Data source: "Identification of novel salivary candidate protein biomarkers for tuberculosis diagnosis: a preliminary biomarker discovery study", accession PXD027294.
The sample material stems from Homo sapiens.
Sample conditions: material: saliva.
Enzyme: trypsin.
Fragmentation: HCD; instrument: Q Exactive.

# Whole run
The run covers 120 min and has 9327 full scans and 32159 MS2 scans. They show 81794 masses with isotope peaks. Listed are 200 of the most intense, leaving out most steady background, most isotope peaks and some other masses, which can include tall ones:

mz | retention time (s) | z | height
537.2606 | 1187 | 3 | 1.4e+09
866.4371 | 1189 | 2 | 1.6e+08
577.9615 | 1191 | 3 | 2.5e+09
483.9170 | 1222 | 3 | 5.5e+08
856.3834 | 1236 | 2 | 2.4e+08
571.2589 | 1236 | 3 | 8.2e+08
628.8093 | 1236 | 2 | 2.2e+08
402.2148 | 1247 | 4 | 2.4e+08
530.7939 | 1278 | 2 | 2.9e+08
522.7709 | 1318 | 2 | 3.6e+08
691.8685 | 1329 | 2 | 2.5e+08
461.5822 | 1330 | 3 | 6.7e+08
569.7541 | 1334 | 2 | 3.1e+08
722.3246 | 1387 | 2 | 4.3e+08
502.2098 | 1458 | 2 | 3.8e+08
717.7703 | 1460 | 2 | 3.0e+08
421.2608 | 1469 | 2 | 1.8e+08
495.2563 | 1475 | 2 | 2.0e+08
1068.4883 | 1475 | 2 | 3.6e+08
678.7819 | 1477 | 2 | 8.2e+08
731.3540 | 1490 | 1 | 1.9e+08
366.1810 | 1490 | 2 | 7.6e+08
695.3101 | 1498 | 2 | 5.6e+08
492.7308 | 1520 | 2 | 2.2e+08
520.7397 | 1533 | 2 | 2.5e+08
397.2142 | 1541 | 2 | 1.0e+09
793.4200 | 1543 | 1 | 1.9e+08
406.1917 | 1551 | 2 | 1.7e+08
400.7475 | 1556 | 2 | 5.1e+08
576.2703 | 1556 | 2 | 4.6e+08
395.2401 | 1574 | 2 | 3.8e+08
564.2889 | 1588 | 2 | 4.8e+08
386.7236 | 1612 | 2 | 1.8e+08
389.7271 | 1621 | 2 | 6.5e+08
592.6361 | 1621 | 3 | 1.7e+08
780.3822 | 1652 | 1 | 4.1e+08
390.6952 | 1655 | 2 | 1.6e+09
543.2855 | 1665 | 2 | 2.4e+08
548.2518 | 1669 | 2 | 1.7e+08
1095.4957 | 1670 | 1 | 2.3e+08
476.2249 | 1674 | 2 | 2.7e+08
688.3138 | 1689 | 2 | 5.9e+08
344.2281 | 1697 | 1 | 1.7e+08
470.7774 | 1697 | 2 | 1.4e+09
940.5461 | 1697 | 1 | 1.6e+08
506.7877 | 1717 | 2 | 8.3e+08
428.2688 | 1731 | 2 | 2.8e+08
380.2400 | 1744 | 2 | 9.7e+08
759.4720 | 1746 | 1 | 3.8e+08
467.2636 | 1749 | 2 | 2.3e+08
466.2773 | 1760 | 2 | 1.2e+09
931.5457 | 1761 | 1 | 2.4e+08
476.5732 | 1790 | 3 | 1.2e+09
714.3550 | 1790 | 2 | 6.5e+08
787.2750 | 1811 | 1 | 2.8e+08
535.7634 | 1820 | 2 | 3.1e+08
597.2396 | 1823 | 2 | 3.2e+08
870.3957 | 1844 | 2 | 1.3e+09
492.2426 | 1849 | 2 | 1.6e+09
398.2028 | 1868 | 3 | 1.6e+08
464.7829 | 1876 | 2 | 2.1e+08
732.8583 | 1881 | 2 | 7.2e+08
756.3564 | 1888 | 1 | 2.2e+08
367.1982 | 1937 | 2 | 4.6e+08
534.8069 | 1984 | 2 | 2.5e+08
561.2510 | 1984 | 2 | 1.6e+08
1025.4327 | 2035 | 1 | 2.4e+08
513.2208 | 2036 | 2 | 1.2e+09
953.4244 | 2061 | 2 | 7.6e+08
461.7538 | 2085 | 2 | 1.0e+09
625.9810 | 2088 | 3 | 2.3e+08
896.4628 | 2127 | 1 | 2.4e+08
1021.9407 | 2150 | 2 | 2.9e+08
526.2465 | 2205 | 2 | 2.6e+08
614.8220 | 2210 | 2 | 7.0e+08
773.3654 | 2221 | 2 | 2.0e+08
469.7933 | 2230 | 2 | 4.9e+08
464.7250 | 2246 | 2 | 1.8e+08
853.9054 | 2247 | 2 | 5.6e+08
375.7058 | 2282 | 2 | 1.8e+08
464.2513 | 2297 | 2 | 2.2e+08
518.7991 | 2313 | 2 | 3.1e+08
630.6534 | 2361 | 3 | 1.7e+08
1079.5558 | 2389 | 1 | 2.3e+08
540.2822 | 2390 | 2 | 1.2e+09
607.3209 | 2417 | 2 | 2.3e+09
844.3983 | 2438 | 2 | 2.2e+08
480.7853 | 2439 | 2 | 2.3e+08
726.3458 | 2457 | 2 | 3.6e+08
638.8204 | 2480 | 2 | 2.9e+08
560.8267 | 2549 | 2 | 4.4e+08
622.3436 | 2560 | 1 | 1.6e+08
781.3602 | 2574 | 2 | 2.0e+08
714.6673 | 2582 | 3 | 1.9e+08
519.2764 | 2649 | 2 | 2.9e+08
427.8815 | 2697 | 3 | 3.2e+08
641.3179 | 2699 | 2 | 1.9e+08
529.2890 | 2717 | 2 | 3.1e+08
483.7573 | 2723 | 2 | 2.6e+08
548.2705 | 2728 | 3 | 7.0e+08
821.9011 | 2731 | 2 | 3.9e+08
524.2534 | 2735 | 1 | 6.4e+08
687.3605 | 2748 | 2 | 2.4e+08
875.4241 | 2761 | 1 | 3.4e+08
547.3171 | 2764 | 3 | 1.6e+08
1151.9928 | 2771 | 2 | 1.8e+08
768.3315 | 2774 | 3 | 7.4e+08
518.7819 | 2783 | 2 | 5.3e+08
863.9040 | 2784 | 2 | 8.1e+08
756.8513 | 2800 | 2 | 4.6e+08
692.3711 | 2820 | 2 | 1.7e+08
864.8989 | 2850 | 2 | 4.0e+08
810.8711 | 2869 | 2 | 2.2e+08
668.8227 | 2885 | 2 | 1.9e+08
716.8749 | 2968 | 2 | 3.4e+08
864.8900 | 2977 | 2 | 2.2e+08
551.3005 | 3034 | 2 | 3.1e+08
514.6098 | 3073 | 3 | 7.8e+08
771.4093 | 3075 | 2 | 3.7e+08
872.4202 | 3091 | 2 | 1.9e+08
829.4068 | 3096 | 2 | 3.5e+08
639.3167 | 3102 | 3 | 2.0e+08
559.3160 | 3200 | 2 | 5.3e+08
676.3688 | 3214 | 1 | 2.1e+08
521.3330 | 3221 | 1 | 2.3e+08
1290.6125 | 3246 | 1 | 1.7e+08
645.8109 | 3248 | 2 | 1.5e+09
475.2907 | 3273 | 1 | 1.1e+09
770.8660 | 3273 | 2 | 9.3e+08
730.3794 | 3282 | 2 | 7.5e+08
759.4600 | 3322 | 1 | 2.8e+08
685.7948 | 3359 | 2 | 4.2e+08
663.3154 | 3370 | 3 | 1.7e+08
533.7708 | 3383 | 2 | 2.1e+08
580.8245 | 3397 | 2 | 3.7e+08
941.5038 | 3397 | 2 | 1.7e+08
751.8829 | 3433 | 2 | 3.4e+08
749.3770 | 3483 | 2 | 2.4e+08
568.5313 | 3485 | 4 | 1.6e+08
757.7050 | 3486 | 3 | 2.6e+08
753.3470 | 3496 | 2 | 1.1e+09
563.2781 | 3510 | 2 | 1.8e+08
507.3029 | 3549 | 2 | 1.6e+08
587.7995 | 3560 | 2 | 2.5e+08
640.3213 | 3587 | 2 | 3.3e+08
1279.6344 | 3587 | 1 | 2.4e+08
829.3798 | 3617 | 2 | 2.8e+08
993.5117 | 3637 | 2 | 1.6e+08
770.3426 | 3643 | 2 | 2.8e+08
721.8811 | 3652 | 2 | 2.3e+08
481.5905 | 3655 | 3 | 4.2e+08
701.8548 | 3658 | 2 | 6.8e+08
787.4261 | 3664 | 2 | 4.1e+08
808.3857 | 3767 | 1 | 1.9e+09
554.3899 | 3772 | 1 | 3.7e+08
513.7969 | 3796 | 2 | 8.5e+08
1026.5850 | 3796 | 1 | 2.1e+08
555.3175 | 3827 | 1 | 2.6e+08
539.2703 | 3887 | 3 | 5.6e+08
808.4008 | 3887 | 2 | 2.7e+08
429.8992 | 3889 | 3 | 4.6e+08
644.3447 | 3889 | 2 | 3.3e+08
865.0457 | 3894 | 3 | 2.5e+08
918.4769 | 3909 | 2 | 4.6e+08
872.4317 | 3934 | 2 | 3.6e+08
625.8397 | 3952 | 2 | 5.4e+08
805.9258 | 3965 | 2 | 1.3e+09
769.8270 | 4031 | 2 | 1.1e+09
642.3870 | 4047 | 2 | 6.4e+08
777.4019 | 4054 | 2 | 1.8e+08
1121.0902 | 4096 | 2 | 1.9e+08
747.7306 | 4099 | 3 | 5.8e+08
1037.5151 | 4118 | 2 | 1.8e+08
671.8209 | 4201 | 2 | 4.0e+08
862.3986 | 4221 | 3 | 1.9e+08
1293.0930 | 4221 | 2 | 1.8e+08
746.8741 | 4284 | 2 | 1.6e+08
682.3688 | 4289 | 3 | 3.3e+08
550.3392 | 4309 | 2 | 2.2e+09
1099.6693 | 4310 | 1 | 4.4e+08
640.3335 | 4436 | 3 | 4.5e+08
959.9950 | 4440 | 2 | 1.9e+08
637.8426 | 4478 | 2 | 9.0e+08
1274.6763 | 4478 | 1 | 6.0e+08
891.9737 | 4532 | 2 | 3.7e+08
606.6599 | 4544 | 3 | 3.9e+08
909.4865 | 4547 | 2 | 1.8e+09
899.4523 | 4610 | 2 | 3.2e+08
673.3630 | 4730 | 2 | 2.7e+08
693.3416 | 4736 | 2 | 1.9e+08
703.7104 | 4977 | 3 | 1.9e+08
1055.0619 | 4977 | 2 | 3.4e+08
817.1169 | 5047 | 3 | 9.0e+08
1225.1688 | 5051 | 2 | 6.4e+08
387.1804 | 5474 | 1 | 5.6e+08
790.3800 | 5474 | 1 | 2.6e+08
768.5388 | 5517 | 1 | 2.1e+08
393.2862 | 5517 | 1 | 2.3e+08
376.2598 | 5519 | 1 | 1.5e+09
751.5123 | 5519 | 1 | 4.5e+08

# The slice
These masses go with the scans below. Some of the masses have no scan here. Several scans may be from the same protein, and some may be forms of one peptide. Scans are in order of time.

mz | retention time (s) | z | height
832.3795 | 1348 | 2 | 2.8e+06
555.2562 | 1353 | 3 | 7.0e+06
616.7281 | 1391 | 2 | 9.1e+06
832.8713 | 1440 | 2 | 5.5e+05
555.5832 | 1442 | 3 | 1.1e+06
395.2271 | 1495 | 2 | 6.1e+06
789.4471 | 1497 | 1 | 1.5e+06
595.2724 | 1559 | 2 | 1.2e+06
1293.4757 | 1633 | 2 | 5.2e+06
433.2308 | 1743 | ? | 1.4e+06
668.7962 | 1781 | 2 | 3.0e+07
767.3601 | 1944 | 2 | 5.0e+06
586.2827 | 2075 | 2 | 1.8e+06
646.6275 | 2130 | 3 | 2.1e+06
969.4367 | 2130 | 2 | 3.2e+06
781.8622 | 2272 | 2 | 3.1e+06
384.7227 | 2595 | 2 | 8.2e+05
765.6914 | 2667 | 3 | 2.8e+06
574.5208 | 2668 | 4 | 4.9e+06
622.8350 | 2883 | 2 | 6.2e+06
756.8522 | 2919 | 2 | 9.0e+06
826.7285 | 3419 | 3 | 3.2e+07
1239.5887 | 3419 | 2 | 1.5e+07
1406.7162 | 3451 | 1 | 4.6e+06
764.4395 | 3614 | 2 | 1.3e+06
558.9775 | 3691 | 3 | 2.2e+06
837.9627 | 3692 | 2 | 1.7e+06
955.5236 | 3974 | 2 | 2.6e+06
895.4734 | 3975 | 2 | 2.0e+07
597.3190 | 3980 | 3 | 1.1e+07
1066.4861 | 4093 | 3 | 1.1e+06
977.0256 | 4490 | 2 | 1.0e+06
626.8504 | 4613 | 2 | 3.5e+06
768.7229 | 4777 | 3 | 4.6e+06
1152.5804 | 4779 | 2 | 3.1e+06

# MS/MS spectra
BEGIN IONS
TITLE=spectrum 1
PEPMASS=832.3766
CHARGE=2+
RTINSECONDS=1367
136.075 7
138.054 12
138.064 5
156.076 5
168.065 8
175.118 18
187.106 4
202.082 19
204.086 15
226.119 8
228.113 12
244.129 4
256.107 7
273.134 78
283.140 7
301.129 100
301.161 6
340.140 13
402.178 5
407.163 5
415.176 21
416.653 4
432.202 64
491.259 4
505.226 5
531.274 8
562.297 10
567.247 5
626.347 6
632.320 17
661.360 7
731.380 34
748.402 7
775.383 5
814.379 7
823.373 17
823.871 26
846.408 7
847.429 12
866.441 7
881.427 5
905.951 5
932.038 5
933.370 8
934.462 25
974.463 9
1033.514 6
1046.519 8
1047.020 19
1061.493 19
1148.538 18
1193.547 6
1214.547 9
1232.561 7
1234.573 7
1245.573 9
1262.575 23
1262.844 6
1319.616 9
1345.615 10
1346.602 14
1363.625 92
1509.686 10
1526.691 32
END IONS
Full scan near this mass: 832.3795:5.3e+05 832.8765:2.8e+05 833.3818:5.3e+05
Peptide call: HYTNSSQDVTVPC[+57.0215]R, very high, 99%
Source protein: Immunoglobulin alpha-2 heavy chain (P0DOX2) (or a close relative)
Interpreted peaks:
ion	m/z
b2	301.129
y12	1363.625
a2	273.134
y3	432.202
y6	731.380
y13	1526.691
parent-NH3(2+)	823.871
y11	1262.575
y3-NH3	415.176
y9	1061.493
int NS	202.082
y10	1148.538
y1	175.118
parent-H2O(2+)	823.373
y5	632.320
y12-NH3	1346.602
y12-H2O	1345.615
y13-NH3	1509.686
b11-H2O	1214.547
y8	974.463
y11-NH3	1245.573
y4	531.274
b8	933.370
y7	846.408
b11	1232.561
imm. Y	136.075
b10(2+)	567.247
b3	402.178

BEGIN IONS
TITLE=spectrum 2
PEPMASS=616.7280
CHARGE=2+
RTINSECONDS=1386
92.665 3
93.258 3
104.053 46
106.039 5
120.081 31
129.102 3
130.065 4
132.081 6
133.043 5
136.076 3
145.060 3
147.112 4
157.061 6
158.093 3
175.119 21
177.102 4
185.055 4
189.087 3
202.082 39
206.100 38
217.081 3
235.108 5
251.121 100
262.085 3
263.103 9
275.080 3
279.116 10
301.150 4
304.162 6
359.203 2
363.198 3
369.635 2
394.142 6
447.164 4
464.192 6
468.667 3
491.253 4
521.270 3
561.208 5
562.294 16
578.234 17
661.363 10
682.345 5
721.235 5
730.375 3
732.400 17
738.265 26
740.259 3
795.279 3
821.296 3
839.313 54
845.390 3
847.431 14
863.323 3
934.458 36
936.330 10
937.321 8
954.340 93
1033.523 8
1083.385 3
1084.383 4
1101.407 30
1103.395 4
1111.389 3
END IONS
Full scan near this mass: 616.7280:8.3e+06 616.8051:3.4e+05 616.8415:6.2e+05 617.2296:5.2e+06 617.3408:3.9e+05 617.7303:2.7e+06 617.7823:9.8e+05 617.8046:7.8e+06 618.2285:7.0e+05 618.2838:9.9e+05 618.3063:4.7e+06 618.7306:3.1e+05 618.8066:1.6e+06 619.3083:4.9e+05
Peptide call: not identified

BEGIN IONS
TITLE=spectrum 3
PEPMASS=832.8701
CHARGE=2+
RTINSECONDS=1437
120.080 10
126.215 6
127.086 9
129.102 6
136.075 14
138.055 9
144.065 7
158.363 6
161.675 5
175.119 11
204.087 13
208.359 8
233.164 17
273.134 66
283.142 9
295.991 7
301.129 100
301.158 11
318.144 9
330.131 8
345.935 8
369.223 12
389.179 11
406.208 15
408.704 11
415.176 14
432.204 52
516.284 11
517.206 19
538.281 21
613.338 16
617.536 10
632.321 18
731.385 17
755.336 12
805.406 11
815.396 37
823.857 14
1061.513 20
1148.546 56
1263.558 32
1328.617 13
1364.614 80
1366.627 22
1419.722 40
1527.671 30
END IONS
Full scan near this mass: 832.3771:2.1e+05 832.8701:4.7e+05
Relative to scan 1, the neutral mass is about 0.99 Da heavier. The peaks in common include that scan's b2, y1, y3, y5, y6, y9 and y10. Shifted by that mass: scan 1's y11 to 1263.558, y12 to 1364.614, y13 to 1527.671.
Peptide call: HYTN[+0.9840]SSQDVTVPC[+57.0215]R, very high, 99%
Source protein: Immunoglobulin alpha-2 heavy chain (P0DOX2) (or a close relative)
Interpreted peaks:
ion	m/z
b2	301.129
y12	1364.614
a2	273.134
y10	1148.546
y3	432.204
y11	1263.558
y13	1527.671
y9	1061.513
b4	517.206
y5	632.321
y6	731.385
parent-H2O(2+)	823.857
imm. Y	136.075
y3-NH3	415.176
y13-H2O(2+)	755.336
y1	175.119

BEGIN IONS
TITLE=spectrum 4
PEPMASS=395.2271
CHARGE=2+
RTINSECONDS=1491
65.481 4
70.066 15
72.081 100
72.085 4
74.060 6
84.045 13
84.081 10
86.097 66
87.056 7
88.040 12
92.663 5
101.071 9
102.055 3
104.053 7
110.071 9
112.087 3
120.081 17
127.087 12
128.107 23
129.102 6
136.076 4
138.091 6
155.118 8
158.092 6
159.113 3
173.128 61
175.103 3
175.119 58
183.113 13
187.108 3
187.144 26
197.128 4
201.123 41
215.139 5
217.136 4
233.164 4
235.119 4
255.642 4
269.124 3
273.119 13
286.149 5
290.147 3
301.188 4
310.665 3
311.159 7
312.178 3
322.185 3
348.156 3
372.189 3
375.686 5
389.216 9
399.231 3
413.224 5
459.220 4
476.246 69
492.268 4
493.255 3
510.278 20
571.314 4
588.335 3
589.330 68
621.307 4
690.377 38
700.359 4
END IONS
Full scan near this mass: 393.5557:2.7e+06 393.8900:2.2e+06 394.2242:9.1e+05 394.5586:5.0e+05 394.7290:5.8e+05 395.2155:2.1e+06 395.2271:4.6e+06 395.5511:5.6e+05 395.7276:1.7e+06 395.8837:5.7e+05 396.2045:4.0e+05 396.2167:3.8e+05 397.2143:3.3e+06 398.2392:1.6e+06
Peptide call: VTISVDR, very high, 99%
Source protein: Immunoglobulin heavy variable 4-30-2 (IGHV4-30-2, A0A087WSY4)
Interpreted peaks:
ion	m/z
imm. V	72.081
y4	476.246
y5	589.330
imm. L/I	86.097
a2	173.128
y1	175.119
b2	201.123
y6	690.377
int TI-CO	187.144
b2-H2O	183.113
y2-NH3	273.119
imm. D	88.040
y3	389.216
imm. T	74.060
y1-NH3	158.092
int TI	215.139
y5-H2O	571.314
int TI-H2O	197.128
y4-NH3	459.220
int SV-CO	159.113
int SV	187.108
y3-NH3	372.189
imm. R-NH3	112.087
y2	290.147

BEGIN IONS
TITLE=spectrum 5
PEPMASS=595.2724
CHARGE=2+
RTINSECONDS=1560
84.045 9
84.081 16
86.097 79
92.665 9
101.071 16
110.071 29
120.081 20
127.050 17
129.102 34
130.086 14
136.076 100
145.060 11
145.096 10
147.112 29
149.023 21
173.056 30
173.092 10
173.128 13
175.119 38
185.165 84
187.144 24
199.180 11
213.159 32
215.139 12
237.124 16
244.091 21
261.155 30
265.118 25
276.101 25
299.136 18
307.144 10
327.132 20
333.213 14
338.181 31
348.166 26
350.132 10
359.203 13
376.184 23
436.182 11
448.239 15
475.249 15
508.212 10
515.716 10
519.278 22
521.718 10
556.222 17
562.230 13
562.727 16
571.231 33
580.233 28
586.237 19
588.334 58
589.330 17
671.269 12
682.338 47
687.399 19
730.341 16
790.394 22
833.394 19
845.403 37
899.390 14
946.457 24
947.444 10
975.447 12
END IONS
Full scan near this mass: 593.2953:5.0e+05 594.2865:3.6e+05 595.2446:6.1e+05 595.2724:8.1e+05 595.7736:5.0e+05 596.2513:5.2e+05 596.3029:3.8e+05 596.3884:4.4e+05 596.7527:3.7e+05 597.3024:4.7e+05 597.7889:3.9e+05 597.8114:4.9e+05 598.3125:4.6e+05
Peptide call: GGT[+27.9949]TYYADSVK, low, 55%; alternatively [+27.9949]-GGTTYYADSVK, very low, 35%
The fragments leave the site open.
Source protein: Immunoglobulin alpha-2 heavy chain (P0DOX2)
Interpreted peaks, taking the likeliest candidate:
ion	m/z
imm. Y	136.076
y6	682.338
y7	845.403
y1-H2O	129.102
y1	147.112
y8	946.457
y5	519.278
b3	244.091
b4-H2O	327.132
imm. K-NH3	84.081
y4	448.239
y1-NH3	130.086
y3	333.213
b6	671.269
b5	508.212
int YAD	350.132

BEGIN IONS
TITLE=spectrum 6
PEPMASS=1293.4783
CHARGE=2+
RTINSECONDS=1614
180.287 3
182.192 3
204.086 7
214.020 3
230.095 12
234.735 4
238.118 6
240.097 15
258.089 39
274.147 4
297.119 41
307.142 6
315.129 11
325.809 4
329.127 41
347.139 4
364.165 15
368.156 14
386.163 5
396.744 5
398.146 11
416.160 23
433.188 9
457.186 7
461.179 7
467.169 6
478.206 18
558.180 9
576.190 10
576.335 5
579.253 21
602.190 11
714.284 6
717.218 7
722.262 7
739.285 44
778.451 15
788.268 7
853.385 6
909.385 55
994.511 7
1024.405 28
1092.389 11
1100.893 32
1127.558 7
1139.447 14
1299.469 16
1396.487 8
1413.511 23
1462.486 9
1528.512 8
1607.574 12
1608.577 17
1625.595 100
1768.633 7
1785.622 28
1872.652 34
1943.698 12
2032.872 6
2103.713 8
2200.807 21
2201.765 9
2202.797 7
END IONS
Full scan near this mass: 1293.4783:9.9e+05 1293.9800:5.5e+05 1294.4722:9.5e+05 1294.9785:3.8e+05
Peptide call: EQGAPC[+57.0215]ASC[+57.0215]PDNC[+57.0215]DDGLC[+57.0215]TNGC[+57.0215]K, very high, 99%
Source protein: Cysteine-rich secretory protein 3 (CRISP3, P54108)
Interpreted peaks:
ion	m/z
y14	1625.595
y8	909.385
y6	739.285
b3-H2O	297.119
int APC[+57.0215]	329.127
int PC[+57.0215]	258.089
y16	1872.652
y19(2+)	1100.893
y9	1024.405
y15	1785.622
int PC[+57.0215]AS	416.160
y12	1413.511
y5	579.253
y19	2200.807
y4	478.206
y14-NH3	1608.577
y11	1299.469
y3	364.165
b2-H2O	240.097
y10	1139.447
b4-H2O	368.156
y17	1943.698
y14-H2O	1607.574
int PC[+57.0215]-CO	230.095
y19-NH3(2+)	1092.389
b3	315.129
int PC[+57.0215]ASC[+57.0215]	576.190
y12-NH3	1396.487
y18	2103.713
y6-NH3	722.262
y4-NH3	461.179
y2	307.142
b7	714.284
b4	386.163
y3-NH3	347.139

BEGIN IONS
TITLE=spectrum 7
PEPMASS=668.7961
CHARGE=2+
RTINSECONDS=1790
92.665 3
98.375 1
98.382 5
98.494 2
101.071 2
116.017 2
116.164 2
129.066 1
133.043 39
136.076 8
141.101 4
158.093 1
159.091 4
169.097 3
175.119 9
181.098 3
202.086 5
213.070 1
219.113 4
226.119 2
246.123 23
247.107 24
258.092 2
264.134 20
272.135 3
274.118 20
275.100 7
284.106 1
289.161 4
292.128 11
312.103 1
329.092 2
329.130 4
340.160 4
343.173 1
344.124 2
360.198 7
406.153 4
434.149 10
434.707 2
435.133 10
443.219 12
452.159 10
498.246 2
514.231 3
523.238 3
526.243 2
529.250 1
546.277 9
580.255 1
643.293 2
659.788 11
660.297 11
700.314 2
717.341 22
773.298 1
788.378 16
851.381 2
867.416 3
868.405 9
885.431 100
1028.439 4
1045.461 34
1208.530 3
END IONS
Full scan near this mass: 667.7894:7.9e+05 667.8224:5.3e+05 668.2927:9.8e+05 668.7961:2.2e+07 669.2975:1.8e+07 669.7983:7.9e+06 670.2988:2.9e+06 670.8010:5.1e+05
Peptide call: QYC[+57.0215]PAGNWANR, very high, 99%
Source protein: Cysteine-rich secretory protein 3 (CRISP3, P54108)
Interpreted peaks:
ion	m/z
y8	885.431
imm. C(cam)	133.043
y9	1045.461
y6	717.341
a2	264.134
b2-H2O	274.118
y7	788.378
y8(2+)	443.219
b2	292.128
parent-H2O(2+)	659.788
b3	452.159
b3-H2O	434.149
b3-NH3	435.133
y1	175.119
y8-NH3	868.405
y4	546.277
imm. Y	136.076
b2-NH3	275.100
y3	360.198
y2	289.161
y9-NH3	1028.439
int PA-CO	141.101
imm. W	159.091
int PAGN	340.160
int C[+57.0215]PA	329.130
int PA	169.097
y2-NH3	272.135
y9(2+)	523.238
y10	1208.530
a1	101.071
int PAG	226.119
y6-NH3	700.314
y5-NH3	643.293
int PAGNW	526.243
int C[+57.0215]P	258.092
y8-NH3(2+)	434.707
b7-H2O	773.298
y4-NH3	529.250
y3-NH3	343.173
int AG	129.066
y1-NH3	158.093

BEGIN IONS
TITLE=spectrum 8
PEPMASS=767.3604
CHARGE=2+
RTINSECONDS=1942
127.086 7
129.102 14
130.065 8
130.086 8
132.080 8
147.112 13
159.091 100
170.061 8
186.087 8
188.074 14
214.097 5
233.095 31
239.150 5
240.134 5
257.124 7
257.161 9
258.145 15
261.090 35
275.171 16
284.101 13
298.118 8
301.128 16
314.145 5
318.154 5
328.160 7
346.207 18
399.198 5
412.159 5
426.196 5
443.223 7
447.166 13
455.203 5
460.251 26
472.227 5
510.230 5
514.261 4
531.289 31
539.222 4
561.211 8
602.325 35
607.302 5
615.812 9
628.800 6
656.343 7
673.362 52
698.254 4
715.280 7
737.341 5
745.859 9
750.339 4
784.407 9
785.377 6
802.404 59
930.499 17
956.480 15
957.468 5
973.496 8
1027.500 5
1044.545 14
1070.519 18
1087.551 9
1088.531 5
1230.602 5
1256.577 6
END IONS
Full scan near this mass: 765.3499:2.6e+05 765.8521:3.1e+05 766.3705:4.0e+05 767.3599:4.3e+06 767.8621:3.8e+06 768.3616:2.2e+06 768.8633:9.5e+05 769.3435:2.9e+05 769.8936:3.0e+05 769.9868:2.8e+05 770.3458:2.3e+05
Peptide call: MEWNK[+43.0058]EAAANAQK, high, 90%
Source protein: Cysteine-rich secretory protein 3 (CRISP3, P54108)
Interpreted peaks:
ion	m/z
imm. W	159.091
y8	802.404
y7	673.362
b2	261.090
y6	602.325
y5	531.289
a2	233.095
y4	460.251
y10-NH3	1070.519
y3	346.207
y2	275.171
int WN	301.128
y9-NH3	956.480
y2-NH3	258.145
y1-H2O	129.102
y1	147.112
b3	447.166
y10	1087.551
y2-H2O	257.161
y1-NH3	130.086
b4	561.211
y9	973.496
int AN	186.087
y4-NH3	443.223
b5-NH3	715.280
int AAN	257.124
int AAAN	328.160
y11-NH3(2+)	628.800
y8-NH3	785.377
int WNK[+43.0058]	472.227
int NAQ	314.145
y5-NH3	514.261

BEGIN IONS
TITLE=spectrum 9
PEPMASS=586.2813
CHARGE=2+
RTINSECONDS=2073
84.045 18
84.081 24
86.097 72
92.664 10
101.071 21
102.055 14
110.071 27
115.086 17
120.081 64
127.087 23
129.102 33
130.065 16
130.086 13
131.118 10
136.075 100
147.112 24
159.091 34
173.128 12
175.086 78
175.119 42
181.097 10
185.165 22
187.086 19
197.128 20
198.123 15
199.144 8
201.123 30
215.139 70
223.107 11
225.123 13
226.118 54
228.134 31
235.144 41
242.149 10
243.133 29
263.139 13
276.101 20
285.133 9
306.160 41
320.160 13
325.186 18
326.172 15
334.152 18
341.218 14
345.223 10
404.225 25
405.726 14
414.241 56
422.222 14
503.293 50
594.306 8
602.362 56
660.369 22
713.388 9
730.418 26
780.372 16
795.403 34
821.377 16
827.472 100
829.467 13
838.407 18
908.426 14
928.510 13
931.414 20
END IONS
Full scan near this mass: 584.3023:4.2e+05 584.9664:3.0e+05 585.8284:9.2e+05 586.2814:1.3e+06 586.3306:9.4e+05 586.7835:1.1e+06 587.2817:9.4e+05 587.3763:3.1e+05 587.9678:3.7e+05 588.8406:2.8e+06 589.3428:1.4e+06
Peptide call: FWMNK[+43.0058]STSK, low, 40%
Source protein: Serpin B13 (SERPINB13, Q9UIV8), if the peptide is right
Interpreted peaks:
ion	m/z
imm. F	120.081
a2	306.160
imm. W	159.091
y1-H2O	129.102
y1	147.112
imm. K-NH3	84.081
y7	838.407
b2	334.152
y7-NH3	821.377
y4	422.222
y1-NH3	130.086

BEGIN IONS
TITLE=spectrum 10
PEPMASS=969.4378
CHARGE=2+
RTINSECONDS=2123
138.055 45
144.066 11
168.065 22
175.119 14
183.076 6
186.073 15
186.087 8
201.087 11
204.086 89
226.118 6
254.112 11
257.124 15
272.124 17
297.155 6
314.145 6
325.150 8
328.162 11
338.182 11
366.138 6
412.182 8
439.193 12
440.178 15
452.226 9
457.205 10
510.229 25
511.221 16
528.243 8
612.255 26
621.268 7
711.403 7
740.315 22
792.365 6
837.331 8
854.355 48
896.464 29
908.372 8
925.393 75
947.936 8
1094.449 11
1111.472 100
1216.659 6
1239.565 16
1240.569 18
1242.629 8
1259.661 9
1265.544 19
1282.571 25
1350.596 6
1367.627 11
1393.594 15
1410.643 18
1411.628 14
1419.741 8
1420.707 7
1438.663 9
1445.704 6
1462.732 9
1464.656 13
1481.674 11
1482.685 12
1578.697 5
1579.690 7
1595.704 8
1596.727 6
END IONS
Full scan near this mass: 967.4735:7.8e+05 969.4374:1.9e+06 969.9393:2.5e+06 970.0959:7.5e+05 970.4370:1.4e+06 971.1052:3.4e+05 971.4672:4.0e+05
Peptide call: EAAANAQK[+43.0058]WANQC[+57.0215]NYR, high, 90%
Source protein: Cysteine-rich secretory protein 3 (CRISP3, P54108)
Interpreted peaks:
ion	m/z
y8	1111.472
y7	925.393
y6	854.355
y4	612.255
b6-H2O	510.229
y9	1282.571
y5	740.315
y9-NH3	1265.544
y10	1410.643
b3	272.124
b5-NH3	440.178
int AAN	257.124
y10-NH3	1393.594
y1	175.119
y11-NH3	1464.656
b5-H2O	439.193
y11 isotope	1482.685
y2	338.182
b2	201.087
y8-NH3	1094.449
y11	1481.674
int AAAN	328.162
b3-H2O	254.112
b5	457.205
y3	452.226
y7-NH3	908.372
y12	1595.704
b6	528.243
int AN	186.087
b4-H2O	325.150
y6-NH3	837.331
y12-NH3 isotope	1579.690
b2-H2O	183.076
int NAQ	314.145
y12-NH3	1578.697

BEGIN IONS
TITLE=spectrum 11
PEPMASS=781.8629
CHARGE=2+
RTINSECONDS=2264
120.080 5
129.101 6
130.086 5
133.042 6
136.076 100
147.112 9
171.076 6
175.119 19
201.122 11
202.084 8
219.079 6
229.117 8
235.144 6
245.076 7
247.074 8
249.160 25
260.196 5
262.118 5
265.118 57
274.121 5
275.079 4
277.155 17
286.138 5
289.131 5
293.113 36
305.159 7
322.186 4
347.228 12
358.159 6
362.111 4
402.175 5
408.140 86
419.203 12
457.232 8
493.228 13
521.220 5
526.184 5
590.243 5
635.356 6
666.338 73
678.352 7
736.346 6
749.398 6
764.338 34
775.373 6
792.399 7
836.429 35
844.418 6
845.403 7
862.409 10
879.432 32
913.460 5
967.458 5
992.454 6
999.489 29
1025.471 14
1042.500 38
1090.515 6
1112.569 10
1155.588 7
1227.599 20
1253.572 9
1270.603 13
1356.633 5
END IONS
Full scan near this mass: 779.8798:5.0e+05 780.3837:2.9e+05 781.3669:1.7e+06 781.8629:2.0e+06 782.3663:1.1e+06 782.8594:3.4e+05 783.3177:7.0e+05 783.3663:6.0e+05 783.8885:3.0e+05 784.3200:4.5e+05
Peptide call: YEDLYSNC[+57.0215]K[+43.0058]SLK, high, 90%
Source protein: Cysteine-rich secretory protein 3 (CRISP3, P54108)
Interpreted peaks:
ion	m/z
imm. Y	136.076
b3	408.140
a2	265.118
y8	1042.500
b2	293.113
y7	879.432
int LY-CO	249.160
int LY	277.155
y8-NH3	1025.471
y10	1270.603
a4	493.228
y3	347.228
int SL	201.122
y7-NH3	862.409
y1	147.112
y10-NH3	1253.572
int SN	202.084
int DL	229.117
int ED	245.076
y6	792.399
y5	678.352
y9	1155.588
y6-NH3	775.373
int EDL	358.159
y1-H2O	129.101
imm. C(cam)	133.042
y1-NH3	130.086
y2	260.196
b4	521.220
int SNC[+57.0215]	362.111
int NC[+57.0215]	275.079

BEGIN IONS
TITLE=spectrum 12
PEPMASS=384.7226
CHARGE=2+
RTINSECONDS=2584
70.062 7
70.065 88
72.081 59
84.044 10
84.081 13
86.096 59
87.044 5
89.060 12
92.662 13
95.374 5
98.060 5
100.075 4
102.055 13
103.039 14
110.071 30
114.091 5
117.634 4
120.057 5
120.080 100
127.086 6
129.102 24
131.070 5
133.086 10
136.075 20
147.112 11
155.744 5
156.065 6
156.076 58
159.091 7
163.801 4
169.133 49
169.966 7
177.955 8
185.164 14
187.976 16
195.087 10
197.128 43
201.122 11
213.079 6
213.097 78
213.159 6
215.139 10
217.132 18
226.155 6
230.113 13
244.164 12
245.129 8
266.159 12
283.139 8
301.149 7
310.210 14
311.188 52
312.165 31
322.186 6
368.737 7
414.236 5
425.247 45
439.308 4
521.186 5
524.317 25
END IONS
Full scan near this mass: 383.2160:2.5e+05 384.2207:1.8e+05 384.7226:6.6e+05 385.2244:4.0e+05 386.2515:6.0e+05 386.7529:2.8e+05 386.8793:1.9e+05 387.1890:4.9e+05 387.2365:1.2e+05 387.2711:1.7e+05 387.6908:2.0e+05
Peptide call: FPVIVGH, very high, 99%
Source protein: All-trans-retinol dehydrogenase [NAD(+)] ADH7 (ADH7, P40394) (or a close relative)
Interpreted peaks:
ion	m/z
imm. F	120.080
imm. P	70.065
y2	213.097
imm. L/I	86.096
imm. V	72.081
y1	156.076
y6(2+)	311.188
int PV-CO	169.133
y4	425.247
int PV	197.128
y3	312.165
imm. H	110.071
y5	524.317
a2	217.132
int PVI	310.210
int VI-CO	185.164
y2-H2O	195.087
b2	245.129
int VI	213.159

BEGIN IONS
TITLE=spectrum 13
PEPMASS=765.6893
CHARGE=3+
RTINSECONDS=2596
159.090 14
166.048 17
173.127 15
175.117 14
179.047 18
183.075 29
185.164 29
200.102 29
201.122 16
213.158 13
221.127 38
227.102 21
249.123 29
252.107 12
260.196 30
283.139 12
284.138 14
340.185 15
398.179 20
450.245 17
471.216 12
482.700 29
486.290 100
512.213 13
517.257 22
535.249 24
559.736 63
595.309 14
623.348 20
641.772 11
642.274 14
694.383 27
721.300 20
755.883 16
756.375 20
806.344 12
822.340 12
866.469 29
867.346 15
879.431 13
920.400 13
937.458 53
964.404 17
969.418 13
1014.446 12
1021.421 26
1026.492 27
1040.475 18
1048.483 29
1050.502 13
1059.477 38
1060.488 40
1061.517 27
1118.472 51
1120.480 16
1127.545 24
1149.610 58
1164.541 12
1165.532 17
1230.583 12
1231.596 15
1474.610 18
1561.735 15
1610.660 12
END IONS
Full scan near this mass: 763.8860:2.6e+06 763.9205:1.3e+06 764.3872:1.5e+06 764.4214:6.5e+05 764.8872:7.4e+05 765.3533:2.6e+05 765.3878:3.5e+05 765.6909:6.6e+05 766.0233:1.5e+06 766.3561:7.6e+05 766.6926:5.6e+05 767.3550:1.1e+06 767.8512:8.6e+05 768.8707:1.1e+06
Peptide call: AQPWNHGETFTC[+57.0215]TAAHPELK, very high, 99%
Source protein: Immunoglobulin alpha-2 heavy chain (P0DOX2) (or a close relative)
Interpreted peaks:
ion	m/z
y4	486.290
y2	260.196
b2	200.102
b2-NH3	183.075
y8	866.469
y18(2+)	1048.483
y6	694.383
y9	1026.492
y10	1127.545
y5	623.348
int PWN	398.179
int PWNHGE	721.300
int PEL	340.185
y14	1561.735
imm. W	159.090
b8	920.400

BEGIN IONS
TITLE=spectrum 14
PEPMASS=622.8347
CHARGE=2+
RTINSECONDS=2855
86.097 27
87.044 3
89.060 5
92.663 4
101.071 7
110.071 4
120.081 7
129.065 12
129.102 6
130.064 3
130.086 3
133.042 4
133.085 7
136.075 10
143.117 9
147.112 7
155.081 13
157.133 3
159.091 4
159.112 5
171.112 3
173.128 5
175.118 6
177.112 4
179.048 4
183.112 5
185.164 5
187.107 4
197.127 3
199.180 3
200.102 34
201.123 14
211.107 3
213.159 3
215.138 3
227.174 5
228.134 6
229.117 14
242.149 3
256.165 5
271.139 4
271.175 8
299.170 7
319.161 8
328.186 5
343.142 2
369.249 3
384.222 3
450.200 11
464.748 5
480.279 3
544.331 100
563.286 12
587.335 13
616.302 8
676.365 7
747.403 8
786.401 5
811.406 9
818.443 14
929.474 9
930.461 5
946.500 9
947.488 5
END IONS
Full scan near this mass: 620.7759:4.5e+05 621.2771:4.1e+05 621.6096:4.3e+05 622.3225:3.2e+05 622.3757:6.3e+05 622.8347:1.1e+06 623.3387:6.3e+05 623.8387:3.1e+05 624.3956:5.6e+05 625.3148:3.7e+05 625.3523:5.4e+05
Peptide call: GAAVQAAILMGDK, very high, 99%
Source protein: Heat shock 70 kDa protein 1A (HSPA1A, P0DMV8) (or a close relative)
Interpreted peaks:
ion	m/z
b3	200.102
imm. L/I	86.097
y8	818.443
b2	129.065
y5	563.286
y4	450.200
y9	946.500
y9-NH3	929.474
y3	319.161
a4	271.175
y7	747.403
y6	676.365
a2	101.071
b4	299.170
y1	147.112
y1-H2O	129.102
y9-H2O(2+)	464.748
int AAI	256.165
int QAA	271.139
y1-NH3	130.086
int AAV	242.149
int AAIL	369.249
int QAAI	384.222

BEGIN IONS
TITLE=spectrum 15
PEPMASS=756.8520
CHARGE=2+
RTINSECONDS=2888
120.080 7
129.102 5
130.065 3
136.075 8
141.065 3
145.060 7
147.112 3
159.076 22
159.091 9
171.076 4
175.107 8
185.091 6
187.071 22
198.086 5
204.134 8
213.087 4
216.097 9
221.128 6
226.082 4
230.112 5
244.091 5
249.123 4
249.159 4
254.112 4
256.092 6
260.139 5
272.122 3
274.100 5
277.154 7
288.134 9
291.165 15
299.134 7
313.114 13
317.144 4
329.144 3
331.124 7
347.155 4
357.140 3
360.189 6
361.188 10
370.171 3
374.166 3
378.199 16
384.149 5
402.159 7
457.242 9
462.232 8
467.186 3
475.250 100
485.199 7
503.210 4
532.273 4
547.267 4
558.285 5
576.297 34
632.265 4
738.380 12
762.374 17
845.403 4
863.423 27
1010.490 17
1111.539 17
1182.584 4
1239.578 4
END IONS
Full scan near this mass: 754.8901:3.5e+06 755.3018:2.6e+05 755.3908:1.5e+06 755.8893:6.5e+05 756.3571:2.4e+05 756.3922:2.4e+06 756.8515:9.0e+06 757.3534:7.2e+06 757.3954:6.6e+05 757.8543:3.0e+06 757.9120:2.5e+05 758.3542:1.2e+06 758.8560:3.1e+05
Peptide call: DASGATFTWTPSSGK, very high, 99%
Source protein: Immunoglobulin alpha-2 heavy chain (P0DOX2) (or a close relative)
Interpreted peaks:
ion	m/z
y5	475.250
y6	576.297
y8	863.423
b2	187.071
a2	159.076
y10	1111.539
y9	1010.490
y7	762.374
y4	378.199
y3	291.165
b4-H2O	313.114
imm. W	159.091
int ASG	216.097
int TW	288.134
y5-H2O	457.242
y2	204.134
int SG	145.060
b4	331.124
b6-H2O	485.199
imm. F	120.080
b5	402.159
int TF-CO	221.128
b3-H2O	256.092
y4-H2O	360.189
int PS	185.091
int TW-CO	260.139
int ASG-H2O	198.086
y6-H2O	558.285
y1-H2O	129.102
int GAT	230.112
b3	274.100
b5-H2O	384.149
int TF	249.123
y10-H2O(2+)	547.267
y11	1182.584
int PSS-H2O	254.112
int SGAT	317.144
b6	503.210
b7-H2O	632.265
y1	147.112
a5	374.166
int PSSG	329.144
int PSS	272.122

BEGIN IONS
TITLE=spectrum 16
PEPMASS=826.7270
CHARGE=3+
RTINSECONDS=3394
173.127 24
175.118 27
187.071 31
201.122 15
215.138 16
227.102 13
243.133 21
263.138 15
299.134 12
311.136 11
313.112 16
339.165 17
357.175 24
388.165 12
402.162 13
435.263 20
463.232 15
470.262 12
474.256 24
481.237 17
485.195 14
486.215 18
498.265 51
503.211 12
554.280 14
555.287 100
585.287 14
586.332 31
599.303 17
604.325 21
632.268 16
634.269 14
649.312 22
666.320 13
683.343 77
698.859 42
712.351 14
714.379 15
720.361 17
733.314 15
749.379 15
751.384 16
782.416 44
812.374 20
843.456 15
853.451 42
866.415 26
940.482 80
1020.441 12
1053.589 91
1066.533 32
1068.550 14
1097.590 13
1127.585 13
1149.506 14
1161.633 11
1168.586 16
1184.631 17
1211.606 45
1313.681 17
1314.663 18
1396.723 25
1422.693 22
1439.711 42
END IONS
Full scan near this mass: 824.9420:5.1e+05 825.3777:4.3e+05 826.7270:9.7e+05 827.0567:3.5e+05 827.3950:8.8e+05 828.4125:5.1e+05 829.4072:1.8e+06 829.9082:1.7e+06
Peptide call: DASGATFTWTPSSGK[+43.0058]SAVEGPPER, low, 40%
Source protein: Immunoglobulin alpha-2 heavy chain (P0DOX2), if the peptide is right
Interpreted peaks:
ion	m/z
y5	555.287
y4	498.265
b2	187.071
y1	175.118
int AVEG	357.175
y14-H2O	1422.693
y4-NH3	481.237
b7-H2O	632.268
b4-H2O	313.112
b8-H2O	733.314
b6-H2O	485.195
y6-H2O	666.320
b5	402.162
b6	503.211
b10-H2O	1020.441

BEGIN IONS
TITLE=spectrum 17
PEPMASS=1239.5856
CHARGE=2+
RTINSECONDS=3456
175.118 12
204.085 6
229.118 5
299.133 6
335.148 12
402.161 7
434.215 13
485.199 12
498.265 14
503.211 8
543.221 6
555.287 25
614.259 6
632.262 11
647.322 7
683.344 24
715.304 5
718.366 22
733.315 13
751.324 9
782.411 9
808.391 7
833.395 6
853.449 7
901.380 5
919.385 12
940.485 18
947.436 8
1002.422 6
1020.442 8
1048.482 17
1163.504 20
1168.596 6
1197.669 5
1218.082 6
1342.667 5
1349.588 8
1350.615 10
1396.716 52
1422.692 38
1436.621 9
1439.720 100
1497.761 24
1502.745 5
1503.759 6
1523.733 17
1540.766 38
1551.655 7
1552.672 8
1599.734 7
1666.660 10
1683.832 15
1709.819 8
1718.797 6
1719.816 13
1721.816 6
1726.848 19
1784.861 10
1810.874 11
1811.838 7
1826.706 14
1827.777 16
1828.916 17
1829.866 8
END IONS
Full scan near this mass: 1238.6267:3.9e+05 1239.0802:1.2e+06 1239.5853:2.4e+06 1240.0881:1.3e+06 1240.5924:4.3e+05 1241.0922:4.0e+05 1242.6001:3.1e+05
Peptide call: no confident match

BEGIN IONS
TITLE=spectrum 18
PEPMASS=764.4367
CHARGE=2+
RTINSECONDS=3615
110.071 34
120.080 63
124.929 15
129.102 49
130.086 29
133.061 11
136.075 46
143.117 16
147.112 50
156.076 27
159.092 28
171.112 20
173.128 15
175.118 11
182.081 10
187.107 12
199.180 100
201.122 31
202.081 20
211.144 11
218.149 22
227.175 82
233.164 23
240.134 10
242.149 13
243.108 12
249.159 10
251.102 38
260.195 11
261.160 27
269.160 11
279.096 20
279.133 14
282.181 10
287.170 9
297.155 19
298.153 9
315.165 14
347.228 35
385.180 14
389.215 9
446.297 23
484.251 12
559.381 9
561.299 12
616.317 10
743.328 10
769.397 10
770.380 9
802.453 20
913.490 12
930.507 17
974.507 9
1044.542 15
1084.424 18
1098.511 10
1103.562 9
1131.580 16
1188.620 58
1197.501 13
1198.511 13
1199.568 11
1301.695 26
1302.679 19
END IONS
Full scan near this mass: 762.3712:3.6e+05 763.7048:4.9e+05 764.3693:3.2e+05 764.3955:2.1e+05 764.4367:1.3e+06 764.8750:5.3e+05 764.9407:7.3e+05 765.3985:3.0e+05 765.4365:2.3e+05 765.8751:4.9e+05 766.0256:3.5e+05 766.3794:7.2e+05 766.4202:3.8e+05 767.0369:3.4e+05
Peptide call: LLLGSNQNEIVSLK, high, 90%
Source protein: Adhesion G-protein coupled receptor G6 (ADGRG6, Q86SQ4)
Interpreted peaks:
ion	m/z
a2	199.180
b2	227.175
y11	1188.620
y1	147.112
y1-H2O	129.102
y3	347.228
y1-NH3	130.086
y12	1301.695
y4	446.297
y7	802.453
y10	1131.580
y8-NH3	913.490
y2	260.195
y5	559.381

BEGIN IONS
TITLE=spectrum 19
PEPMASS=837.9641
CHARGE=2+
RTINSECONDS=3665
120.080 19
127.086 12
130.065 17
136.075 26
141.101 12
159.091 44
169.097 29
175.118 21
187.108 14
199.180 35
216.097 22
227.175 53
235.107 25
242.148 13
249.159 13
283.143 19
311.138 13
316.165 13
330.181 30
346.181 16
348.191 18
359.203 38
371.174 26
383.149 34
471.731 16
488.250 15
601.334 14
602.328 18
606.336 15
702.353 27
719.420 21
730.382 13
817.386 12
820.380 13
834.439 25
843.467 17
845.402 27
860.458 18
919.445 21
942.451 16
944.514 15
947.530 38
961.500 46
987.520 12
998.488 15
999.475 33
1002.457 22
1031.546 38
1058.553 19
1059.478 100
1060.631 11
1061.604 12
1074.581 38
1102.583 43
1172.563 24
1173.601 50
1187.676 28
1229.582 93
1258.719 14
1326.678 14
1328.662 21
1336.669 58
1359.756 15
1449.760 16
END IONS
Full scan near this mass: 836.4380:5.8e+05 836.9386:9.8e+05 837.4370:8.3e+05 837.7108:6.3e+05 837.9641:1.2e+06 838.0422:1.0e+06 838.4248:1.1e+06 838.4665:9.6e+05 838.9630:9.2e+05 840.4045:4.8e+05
Peptide call: PAFTALLTTQTQVQR, very high, 99%
Source protein: Cysteine-rich secretory protein 3 (CRISP3, P54108)
Interpreted peaks:
ion	m/z
y8	961.500
y9	1074.581
b2	169.097
y10	1187.676
y1	175.118
imm. F	120.080
y7	860.458
y12	1359.756
b5	488.250
y11	1258.719
b6	601.334
b3	316.165
a2	141.101

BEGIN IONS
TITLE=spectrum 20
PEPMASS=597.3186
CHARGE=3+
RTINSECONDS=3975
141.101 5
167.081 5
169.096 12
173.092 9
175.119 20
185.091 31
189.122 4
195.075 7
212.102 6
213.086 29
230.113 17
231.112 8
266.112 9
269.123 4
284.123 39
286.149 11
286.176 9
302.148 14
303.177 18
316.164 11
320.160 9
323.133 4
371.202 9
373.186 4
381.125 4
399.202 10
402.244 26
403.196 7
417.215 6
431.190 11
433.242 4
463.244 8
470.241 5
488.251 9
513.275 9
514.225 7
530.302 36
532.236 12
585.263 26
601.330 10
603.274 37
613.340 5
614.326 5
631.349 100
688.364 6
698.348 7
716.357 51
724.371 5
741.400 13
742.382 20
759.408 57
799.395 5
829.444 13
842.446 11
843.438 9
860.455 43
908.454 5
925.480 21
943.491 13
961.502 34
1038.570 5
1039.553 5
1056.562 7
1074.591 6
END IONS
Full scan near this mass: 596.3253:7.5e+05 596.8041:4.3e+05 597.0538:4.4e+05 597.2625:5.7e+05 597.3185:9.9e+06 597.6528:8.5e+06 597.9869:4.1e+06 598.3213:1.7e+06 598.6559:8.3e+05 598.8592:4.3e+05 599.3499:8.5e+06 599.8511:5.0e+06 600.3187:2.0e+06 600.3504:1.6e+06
Relative to scan 19, the neutral mass is about 115.02 Da heavier. Shared peaks include scan 19's y1, y7, y8 and y9. Shifted by that mass: that scan's b2 to 284.123 (b3 here), b3 to 431.190 (b4 here), b5 to 603.274 (b6 here), b6 to 716.357 (b7 here).
Peptide call: DPAFTALLTTQTQVQR, very high, 99%
Source protein: Cysteine-rich secretory protein 3 (CRISP3, P54108)
Interpreted peaks:
ion	m/z
y5	631.349
y6	759.408
b7	716.357
y7	860.455
b3	284.123
b6	603.274
y4	530.302
y8	961.502
a2	185.091
b2	213.086
y3	402.244
b6-H2O	585.263
y1	175.119
y6-NH3	742.382
y2	303.177
int TQ	230.113
int AFT-H2O	302.148
y6-H2O	741.400
y8-H2O	943.491
b8	829.444
int PA	169.096
b5	532.236
int PAF	316.164
y7-H2O	842.446
b4	431.190
y2-NH3	286.149
int PAFTAL	601.330
int AFT	320.160
b3-H2O	266.112
y6-H2O(2+)	371.202
y4-NH3	513.275
int PAFTA	488.251
int TA	173.092
int TAL	286.176
b5-H2O	514.225
a4	403.196
b7-H2O	698.348
b2-H2O	195.075
y9	1074.591
int TQ-H2O	212.102
a7	688.364
y5-H2O	613.340
int PA-CO	141.101
y5-NH3	614.326
int FTAL	433.242

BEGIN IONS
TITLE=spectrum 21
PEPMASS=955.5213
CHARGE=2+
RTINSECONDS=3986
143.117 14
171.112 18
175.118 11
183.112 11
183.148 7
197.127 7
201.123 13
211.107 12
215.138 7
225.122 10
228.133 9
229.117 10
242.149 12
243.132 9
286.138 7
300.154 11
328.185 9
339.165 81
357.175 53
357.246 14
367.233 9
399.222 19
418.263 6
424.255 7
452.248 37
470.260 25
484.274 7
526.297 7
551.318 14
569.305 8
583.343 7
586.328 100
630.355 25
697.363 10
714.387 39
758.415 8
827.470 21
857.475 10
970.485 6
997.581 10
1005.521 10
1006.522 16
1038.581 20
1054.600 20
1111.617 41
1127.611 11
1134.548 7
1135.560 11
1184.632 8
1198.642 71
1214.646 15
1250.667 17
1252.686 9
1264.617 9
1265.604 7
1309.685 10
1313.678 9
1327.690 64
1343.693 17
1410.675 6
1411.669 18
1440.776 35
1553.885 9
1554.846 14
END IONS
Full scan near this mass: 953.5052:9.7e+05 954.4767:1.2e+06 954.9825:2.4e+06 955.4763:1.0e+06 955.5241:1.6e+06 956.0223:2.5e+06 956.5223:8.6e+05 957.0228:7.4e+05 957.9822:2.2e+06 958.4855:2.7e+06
Peptide call: EVQLVETGGGLIQPGGSLR, very high, 99%
Source protein: Immunoglobulin alpha-2 heavy chain (P0DOX2) (or a close relative)
Interpreted peaks:
ion	m/z
y6	586.328
b3-H2O	339.165
b3	357.175
y12	1111.617
y7	714.387
b4-H2O	452.248
y15	1440.776
b4	470.260
y8	827.470
y11	1054.600
b5-H2O	551.318
a2	201.123
b2-H2O	211.107
int QL	242.149
y1	175.118
y7-NH3	697.363
b2	229.117
y10	997.581
int VQ	228.133
y6-NH3	569.305
b10	970.485
Further peaks fit a co-eluting peptide: AVLDVFEEGTEASAATAVK [z=2] - b2 171.112, b4 399.222, y4 418.263, y11 1005.521, y14 1410.675

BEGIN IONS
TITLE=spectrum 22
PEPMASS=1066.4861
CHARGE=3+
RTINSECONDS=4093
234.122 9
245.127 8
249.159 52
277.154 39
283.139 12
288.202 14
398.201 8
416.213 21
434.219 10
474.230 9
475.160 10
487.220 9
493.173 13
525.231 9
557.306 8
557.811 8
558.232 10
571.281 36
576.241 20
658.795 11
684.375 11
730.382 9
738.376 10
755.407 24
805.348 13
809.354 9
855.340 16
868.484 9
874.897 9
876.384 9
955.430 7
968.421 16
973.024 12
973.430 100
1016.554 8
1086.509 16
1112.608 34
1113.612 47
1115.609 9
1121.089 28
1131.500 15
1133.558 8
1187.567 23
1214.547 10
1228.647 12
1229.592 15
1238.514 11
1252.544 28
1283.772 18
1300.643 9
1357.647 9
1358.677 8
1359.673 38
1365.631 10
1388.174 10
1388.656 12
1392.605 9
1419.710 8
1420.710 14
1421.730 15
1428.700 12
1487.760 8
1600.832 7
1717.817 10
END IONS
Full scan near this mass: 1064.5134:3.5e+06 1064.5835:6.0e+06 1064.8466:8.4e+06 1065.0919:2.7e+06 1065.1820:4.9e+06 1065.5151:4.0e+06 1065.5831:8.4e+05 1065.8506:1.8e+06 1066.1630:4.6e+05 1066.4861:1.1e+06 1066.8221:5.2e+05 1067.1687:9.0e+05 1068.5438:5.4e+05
Peptide call: N[+0.9840]FPPSQDASGDLYTTSSQLTLPATQC[+57.0215]PDGK, very low, 25%; alternatively NFPPSQDASGDLYTTSSQLTLPATQC[+57.0215]PDGK at M+1, very low, 20%; alternatively NFPPSQ[+0.9840]DASGDLYTTSSQLTLPATQC[+57.0215]PDGK, very low, 15%; alternatively NFPPSQDASGDLYTTSSQ[+0.9840]LTLPATQC[+57.0215]PDGK, very low, 10%
Source protein: Immunoglobulin alpha-2 heavy chain (P0DOX2) (or a close relative), if the peptide is right
Interpreted peaks, taking the likeliest candidate:
ion	m/z
y9	973.430
y11	1187.567
y4	416.213
y5	576.241
y10	1086.509
y7	805.348
y13	1428.700
y5-H2O	558.232
y9(2+)	487.220
y8	876.384
y12	1300.643
y4-H2O	398.201
y9-H2O	955.430

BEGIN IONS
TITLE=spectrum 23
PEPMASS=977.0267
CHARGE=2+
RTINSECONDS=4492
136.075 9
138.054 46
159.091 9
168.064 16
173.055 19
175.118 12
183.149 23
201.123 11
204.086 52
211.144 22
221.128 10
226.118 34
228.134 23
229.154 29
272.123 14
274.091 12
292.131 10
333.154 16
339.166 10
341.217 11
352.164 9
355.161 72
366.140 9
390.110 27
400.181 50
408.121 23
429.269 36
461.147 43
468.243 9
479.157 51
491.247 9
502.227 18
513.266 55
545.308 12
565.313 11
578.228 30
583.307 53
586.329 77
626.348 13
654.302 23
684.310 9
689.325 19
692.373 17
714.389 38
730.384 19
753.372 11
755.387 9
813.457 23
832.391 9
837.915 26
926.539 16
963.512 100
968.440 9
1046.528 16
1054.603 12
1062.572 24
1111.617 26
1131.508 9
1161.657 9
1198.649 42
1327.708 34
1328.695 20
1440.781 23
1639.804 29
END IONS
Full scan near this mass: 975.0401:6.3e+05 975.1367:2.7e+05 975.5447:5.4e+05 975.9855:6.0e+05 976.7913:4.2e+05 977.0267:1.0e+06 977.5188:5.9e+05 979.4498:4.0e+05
Compared with scan 21, the neutral mass is about 43.01 Da heavier. Shared peaks include that scan's y1, y6, y7, y11, y12 and y15. Moved by the same mass: that scan's b2 to 272.123, b3 to 400.181, b4 to 513.266.
Peptide call: [+43.0058]-EVQLVETGGGLIQPGGSLR, high, 90%
Source protein: Immunoglobulin alpha-2 heavy chain (P0DOX2) (or a close relative)
Interpreted peaks:
ion	m/z
y6	586.329
b4	513.266
b3	400.181
y7	714.389
y12	1111.617
int GGL	228.134
y15	1440.781
b1	173.055
b2	272.123
y11	1054.603
y1	175.118
int VQL	341.217

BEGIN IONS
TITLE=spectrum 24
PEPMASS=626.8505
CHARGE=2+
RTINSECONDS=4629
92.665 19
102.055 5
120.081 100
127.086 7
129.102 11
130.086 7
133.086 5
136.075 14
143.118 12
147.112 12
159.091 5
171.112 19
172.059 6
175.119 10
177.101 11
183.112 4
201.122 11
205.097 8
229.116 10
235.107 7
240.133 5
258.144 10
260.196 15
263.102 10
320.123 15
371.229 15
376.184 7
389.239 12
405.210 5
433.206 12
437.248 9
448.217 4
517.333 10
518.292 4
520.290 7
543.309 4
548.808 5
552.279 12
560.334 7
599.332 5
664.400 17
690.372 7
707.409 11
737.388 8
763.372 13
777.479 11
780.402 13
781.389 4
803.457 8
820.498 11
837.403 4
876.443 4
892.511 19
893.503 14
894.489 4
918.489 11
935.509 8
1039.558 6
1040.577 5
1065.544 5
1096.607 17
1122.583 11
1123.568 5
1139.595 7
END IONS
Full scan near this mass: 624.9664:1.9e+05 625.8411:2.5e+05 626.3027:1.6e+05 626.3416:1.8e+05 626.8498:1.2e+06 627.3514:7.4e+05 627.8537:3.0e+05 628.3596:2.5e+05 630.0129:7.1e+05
Peptide call: LGFDLFK[+43.0058]ELK, moderate, 70%; alternatively [+43.0058]-LGFDLFKELK, very low, 15%
The fragments leave the site open.
Source protein: Serpin B13 (SERPINB13, Q9UIV8)
Interpreted peaks, taking the likeliest candidate:
ion	m/z
imm. F	120.081
b2	171.112
int GFD	320.123
y2	260.196
y3-H2O	371.229
a2	143.118
y1	147.112
b4	433.206
y3	389.239
y5	707.409
y6	820.498
int GF-CO	177.101
y9-NH3	1122.583
int DL-CO	201.122
y7-NH3	918.489
y1-H2O	129.102
int DL	229.116
int FD	263.102
int GF	205.097
y7	935.509
y6-NH3	803.457
y9	1139.595
int FD-CO	235.107
y5-NH3	690.372
int FDL	376.184
y4	560.334
y1-NH3	130.086
imm. E	102.055
a4	405.210
y8-NH3	1065.544
int FK[+43.0058]E	448.217
y4-NH3	543.309

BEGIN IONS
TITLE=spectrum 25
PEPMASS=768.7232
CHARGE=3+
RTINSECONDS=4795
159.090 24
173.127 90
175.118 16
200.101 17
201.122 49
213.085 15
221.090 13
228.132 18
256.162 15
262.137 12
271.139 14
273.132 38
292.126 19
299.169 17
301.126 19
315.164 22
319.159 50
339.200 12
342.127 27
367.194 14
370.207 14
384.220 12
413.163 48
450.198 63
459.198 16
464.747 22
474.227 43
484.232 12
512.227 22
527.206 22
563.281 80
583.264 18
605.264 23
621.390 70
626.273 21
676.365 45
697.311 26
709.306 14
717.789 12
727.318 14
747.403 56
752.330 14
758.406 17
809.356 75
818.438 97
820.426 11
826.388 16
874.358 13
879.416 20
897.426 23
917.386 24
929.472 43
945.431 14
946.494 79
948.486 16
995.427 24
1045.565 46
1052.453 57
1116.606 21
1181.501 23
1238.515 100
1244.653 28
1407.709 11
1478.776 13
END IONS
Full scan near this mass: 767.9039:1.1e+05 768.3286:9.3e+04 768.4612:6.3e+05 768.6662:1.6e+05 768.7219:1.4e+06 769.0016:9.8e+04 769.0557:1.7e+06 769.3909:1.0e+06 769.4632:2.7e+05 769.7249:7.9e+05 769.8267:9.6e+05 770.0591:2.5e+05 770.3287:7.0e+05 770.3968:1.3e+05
Compared with scan 14, the neutral mass is about 1059.49 Da heavier. The peaks in common include scan 14's y3, y4, y5, y6, y7, y8 and y9.
Peptide call: SINPDEAVAYGAAVQAAILMGDK, very high, 99%
Source protein: Heat shock 70 kDa protein 1A (HSPA1A, P0DMV8) (or a close relative)
Interpreted peaks:
ion	m/z
y8	818.438
a2	173.127
y5	563.281
y9	946.494
b8-NH3	809.356
y4	450.198
y7	747.403
y3	319.159
b2	201.122
int PDEA	413.163
y10	1045.565
y6	676.365
y9-NH3	929.472
y13	1244.653
int PDE	342.127
b9	897.426
b3	315.164
y9-H2O(2+)	464.747
int PDEAV	512.227
y11	1116.606
b9-H2O	879.416
int AYG	292.126
int PDEAVA	583.264
int IN	228.132
int QA	200.101
int AVQ	299.169
b8	826.388
int PD	213.085
int AAI	256.162
int AAVQ	370.207
int QAA	271.139
b7-H2O	709.306
b7	727.318
int YG	221.090
y2	262.137
int QAAI	384.220
y14	1407.709

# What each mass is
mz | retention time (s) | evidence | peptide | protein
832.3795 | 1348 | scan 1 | HYTNSSQDVTVPC[+57.0215]R | Immunoglobulin alpha-2 heavy chain (P0DOX2) (or a close relative)
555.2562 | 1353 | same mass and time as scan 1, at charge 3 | HYTNSSQDVTVPC[+57.0215]R | Immunoglobulin alpha-2 heavy chain (P0DOX2) (or a close relative)
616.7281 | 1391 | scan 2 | no label | -
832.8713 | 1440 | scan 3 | HYTN[+0.9840]SSQDVTVPC[+57.0215]R | Immunoglobulin alpha-2 heavy chain (P0DOX2) (or a close relative)
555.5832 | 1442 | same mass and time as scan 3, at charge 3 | HYTN[+0.9840]SSQDVTVPC[+57.0215]R | Immunoglobulin alpha-2 heavy chain (P0DOX2) (or a close relative)
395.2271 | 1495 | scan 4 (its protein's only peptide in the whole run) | VTISVDR | IGHV4-30-2 (rests on one peptide)
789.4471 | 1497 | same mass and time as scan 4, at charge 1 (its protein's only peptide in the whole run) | VTISVDR | IGHV4-30-2 (rests on one peptide)
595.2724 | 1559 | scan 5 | GGT[+27.9949]TYYADSVK (site uncertain) | Immunoglobulin alpha-2 heavy chain (P0DOX2)
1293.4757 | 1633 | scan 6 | EQGAPC[+57.0215]ASC[+57.0215]PDNC[+57.0215]DDGLC[+57.0215]TNGC[+57.0215]K | CRISP3
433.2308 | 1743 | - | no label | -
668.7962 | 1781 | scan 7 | QYC[+57.0215]PAGNWANR | CRISP3
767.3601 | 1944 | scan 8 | MEWNK[+43.0058]EAAANAQK | CRISP3
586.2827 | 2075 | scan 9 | FWMNK[+43.0058]STSK (only a guess) | SERPINB13, if the peptide is right
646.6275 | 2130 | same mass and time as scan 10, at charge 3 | EAAANAQK[+43.0058]WANQC[+57.0215]NYR | CRISP3
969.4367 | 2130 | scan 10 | EAAANAQK[+43.0058]WANQC[+57.0215]NYR | CRISP3
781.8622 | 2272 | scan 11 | YEDLYSNC[+57.0215]K[+43.0058]SLK | CRISP3
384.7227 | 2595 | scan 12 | FPVIVGH | ADH7 (or a close relative)
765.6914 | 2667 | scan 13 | AQPWNHGETFTC[+57.0215]TAAHPELK | Immunoglobulin alpha-2 heavy chain (P0DOX2) (or a close relative)
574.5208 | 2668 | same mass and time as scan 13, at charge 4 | AQPWNHGETFTC[+57.0215]TAAHPELK | Immunoglobulin alpha-2 heavy chain (P0DOX2) (or a close relative)
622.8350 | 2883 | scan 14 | GAAVQAAILMGDK | HSPA1A (or a close relative)
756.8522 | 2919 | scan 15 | DASGATFTWTPSSGK | Immunoglobulin alpha-2 heavy chain (P0DOX2) (or a close relative)
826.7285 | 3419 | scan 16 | DASGATFTWTPSSGK[+43.0058]SAVEGPPER (only a guess) | Immunoglobulin alpha-2 heavy chain (P0DOX2), if the peptide is right
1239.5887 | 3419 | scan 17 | no label | -
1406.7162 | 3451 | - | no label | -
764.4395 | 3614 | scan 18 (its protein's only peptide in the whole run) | LLLGSNQNEIVSLK | ADGRG6 (rests on one peptide)
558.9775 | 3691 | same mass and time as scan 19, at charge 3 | PAFTALLTTQTQVQR | CRISP3
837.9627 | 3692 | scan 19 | PAFTALLTTQTQVQR | CRISP3
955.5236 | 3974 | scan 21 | EVQLVETGGGLIQPGGSLR | Immunoglobulin alpha-2 heavy chain (P0DOX2) (or a close relative)
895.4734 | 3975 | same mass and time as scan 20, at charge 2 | DPAFTALLTTQTQVQR | CRISP3
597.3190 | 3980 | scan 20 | DPAFTALLTTQTQVQR | CRISP3
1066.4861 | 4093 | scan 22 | N[+0.9840]FPPSQDASGDLYTTSSQLTLPATQC[+57.0215]PDGK (only a guess) | Immunoglobulin alpha-2 heavy chain (P0DOX2) (or a close relative), if the peptide is right
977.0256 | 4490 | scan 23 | [+43.0058]-EVQLVETGGGLIQPGGSLR | Immunoglobulin alpha-2 heavy chain (P0DOX2) (or a close relative)
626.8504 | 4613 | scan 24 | LGFDLFK[+43.0058]ELK (site uncertain) | SERPINB13
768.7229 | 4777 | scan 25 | SINPDEAVAYGAAVQAAILMGDK | HSPA1A (or a close relative)
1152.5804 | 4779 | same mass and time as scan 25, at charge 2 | SINPDEAVAYGAAVQAAILMGDK | HSPA1A (or a close relative)

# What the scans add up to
- Scans 1, 3, 5, 13, 15, 21 and 23: 5 peptides of Immunoglobulin alpha-2 heavy chain (P0DOX2). These scans cover residues 1-19, 54-64, 204-217, 256-270 and 295-314 of its 455 residues. 4 of the peptides could also come from a close relative. Scans 16 and 22 may belong here too.
- Scans 6, 7, 8, 10, 11, 19 and 20: 7 peptides of Cysteine-rich secretory protein 3 (CRISP3, P54108). These scans cover residues 25-40, 63-83, 170-180 and 186-220 of its 245 residues.
- Scans 14 and 25: 2 peptides of Heat shock 70 kDa protein 1A (HSPA1A, P0DMV8). These scans cover residues 362-384 of its 641 residues. Each could also come from a close relative.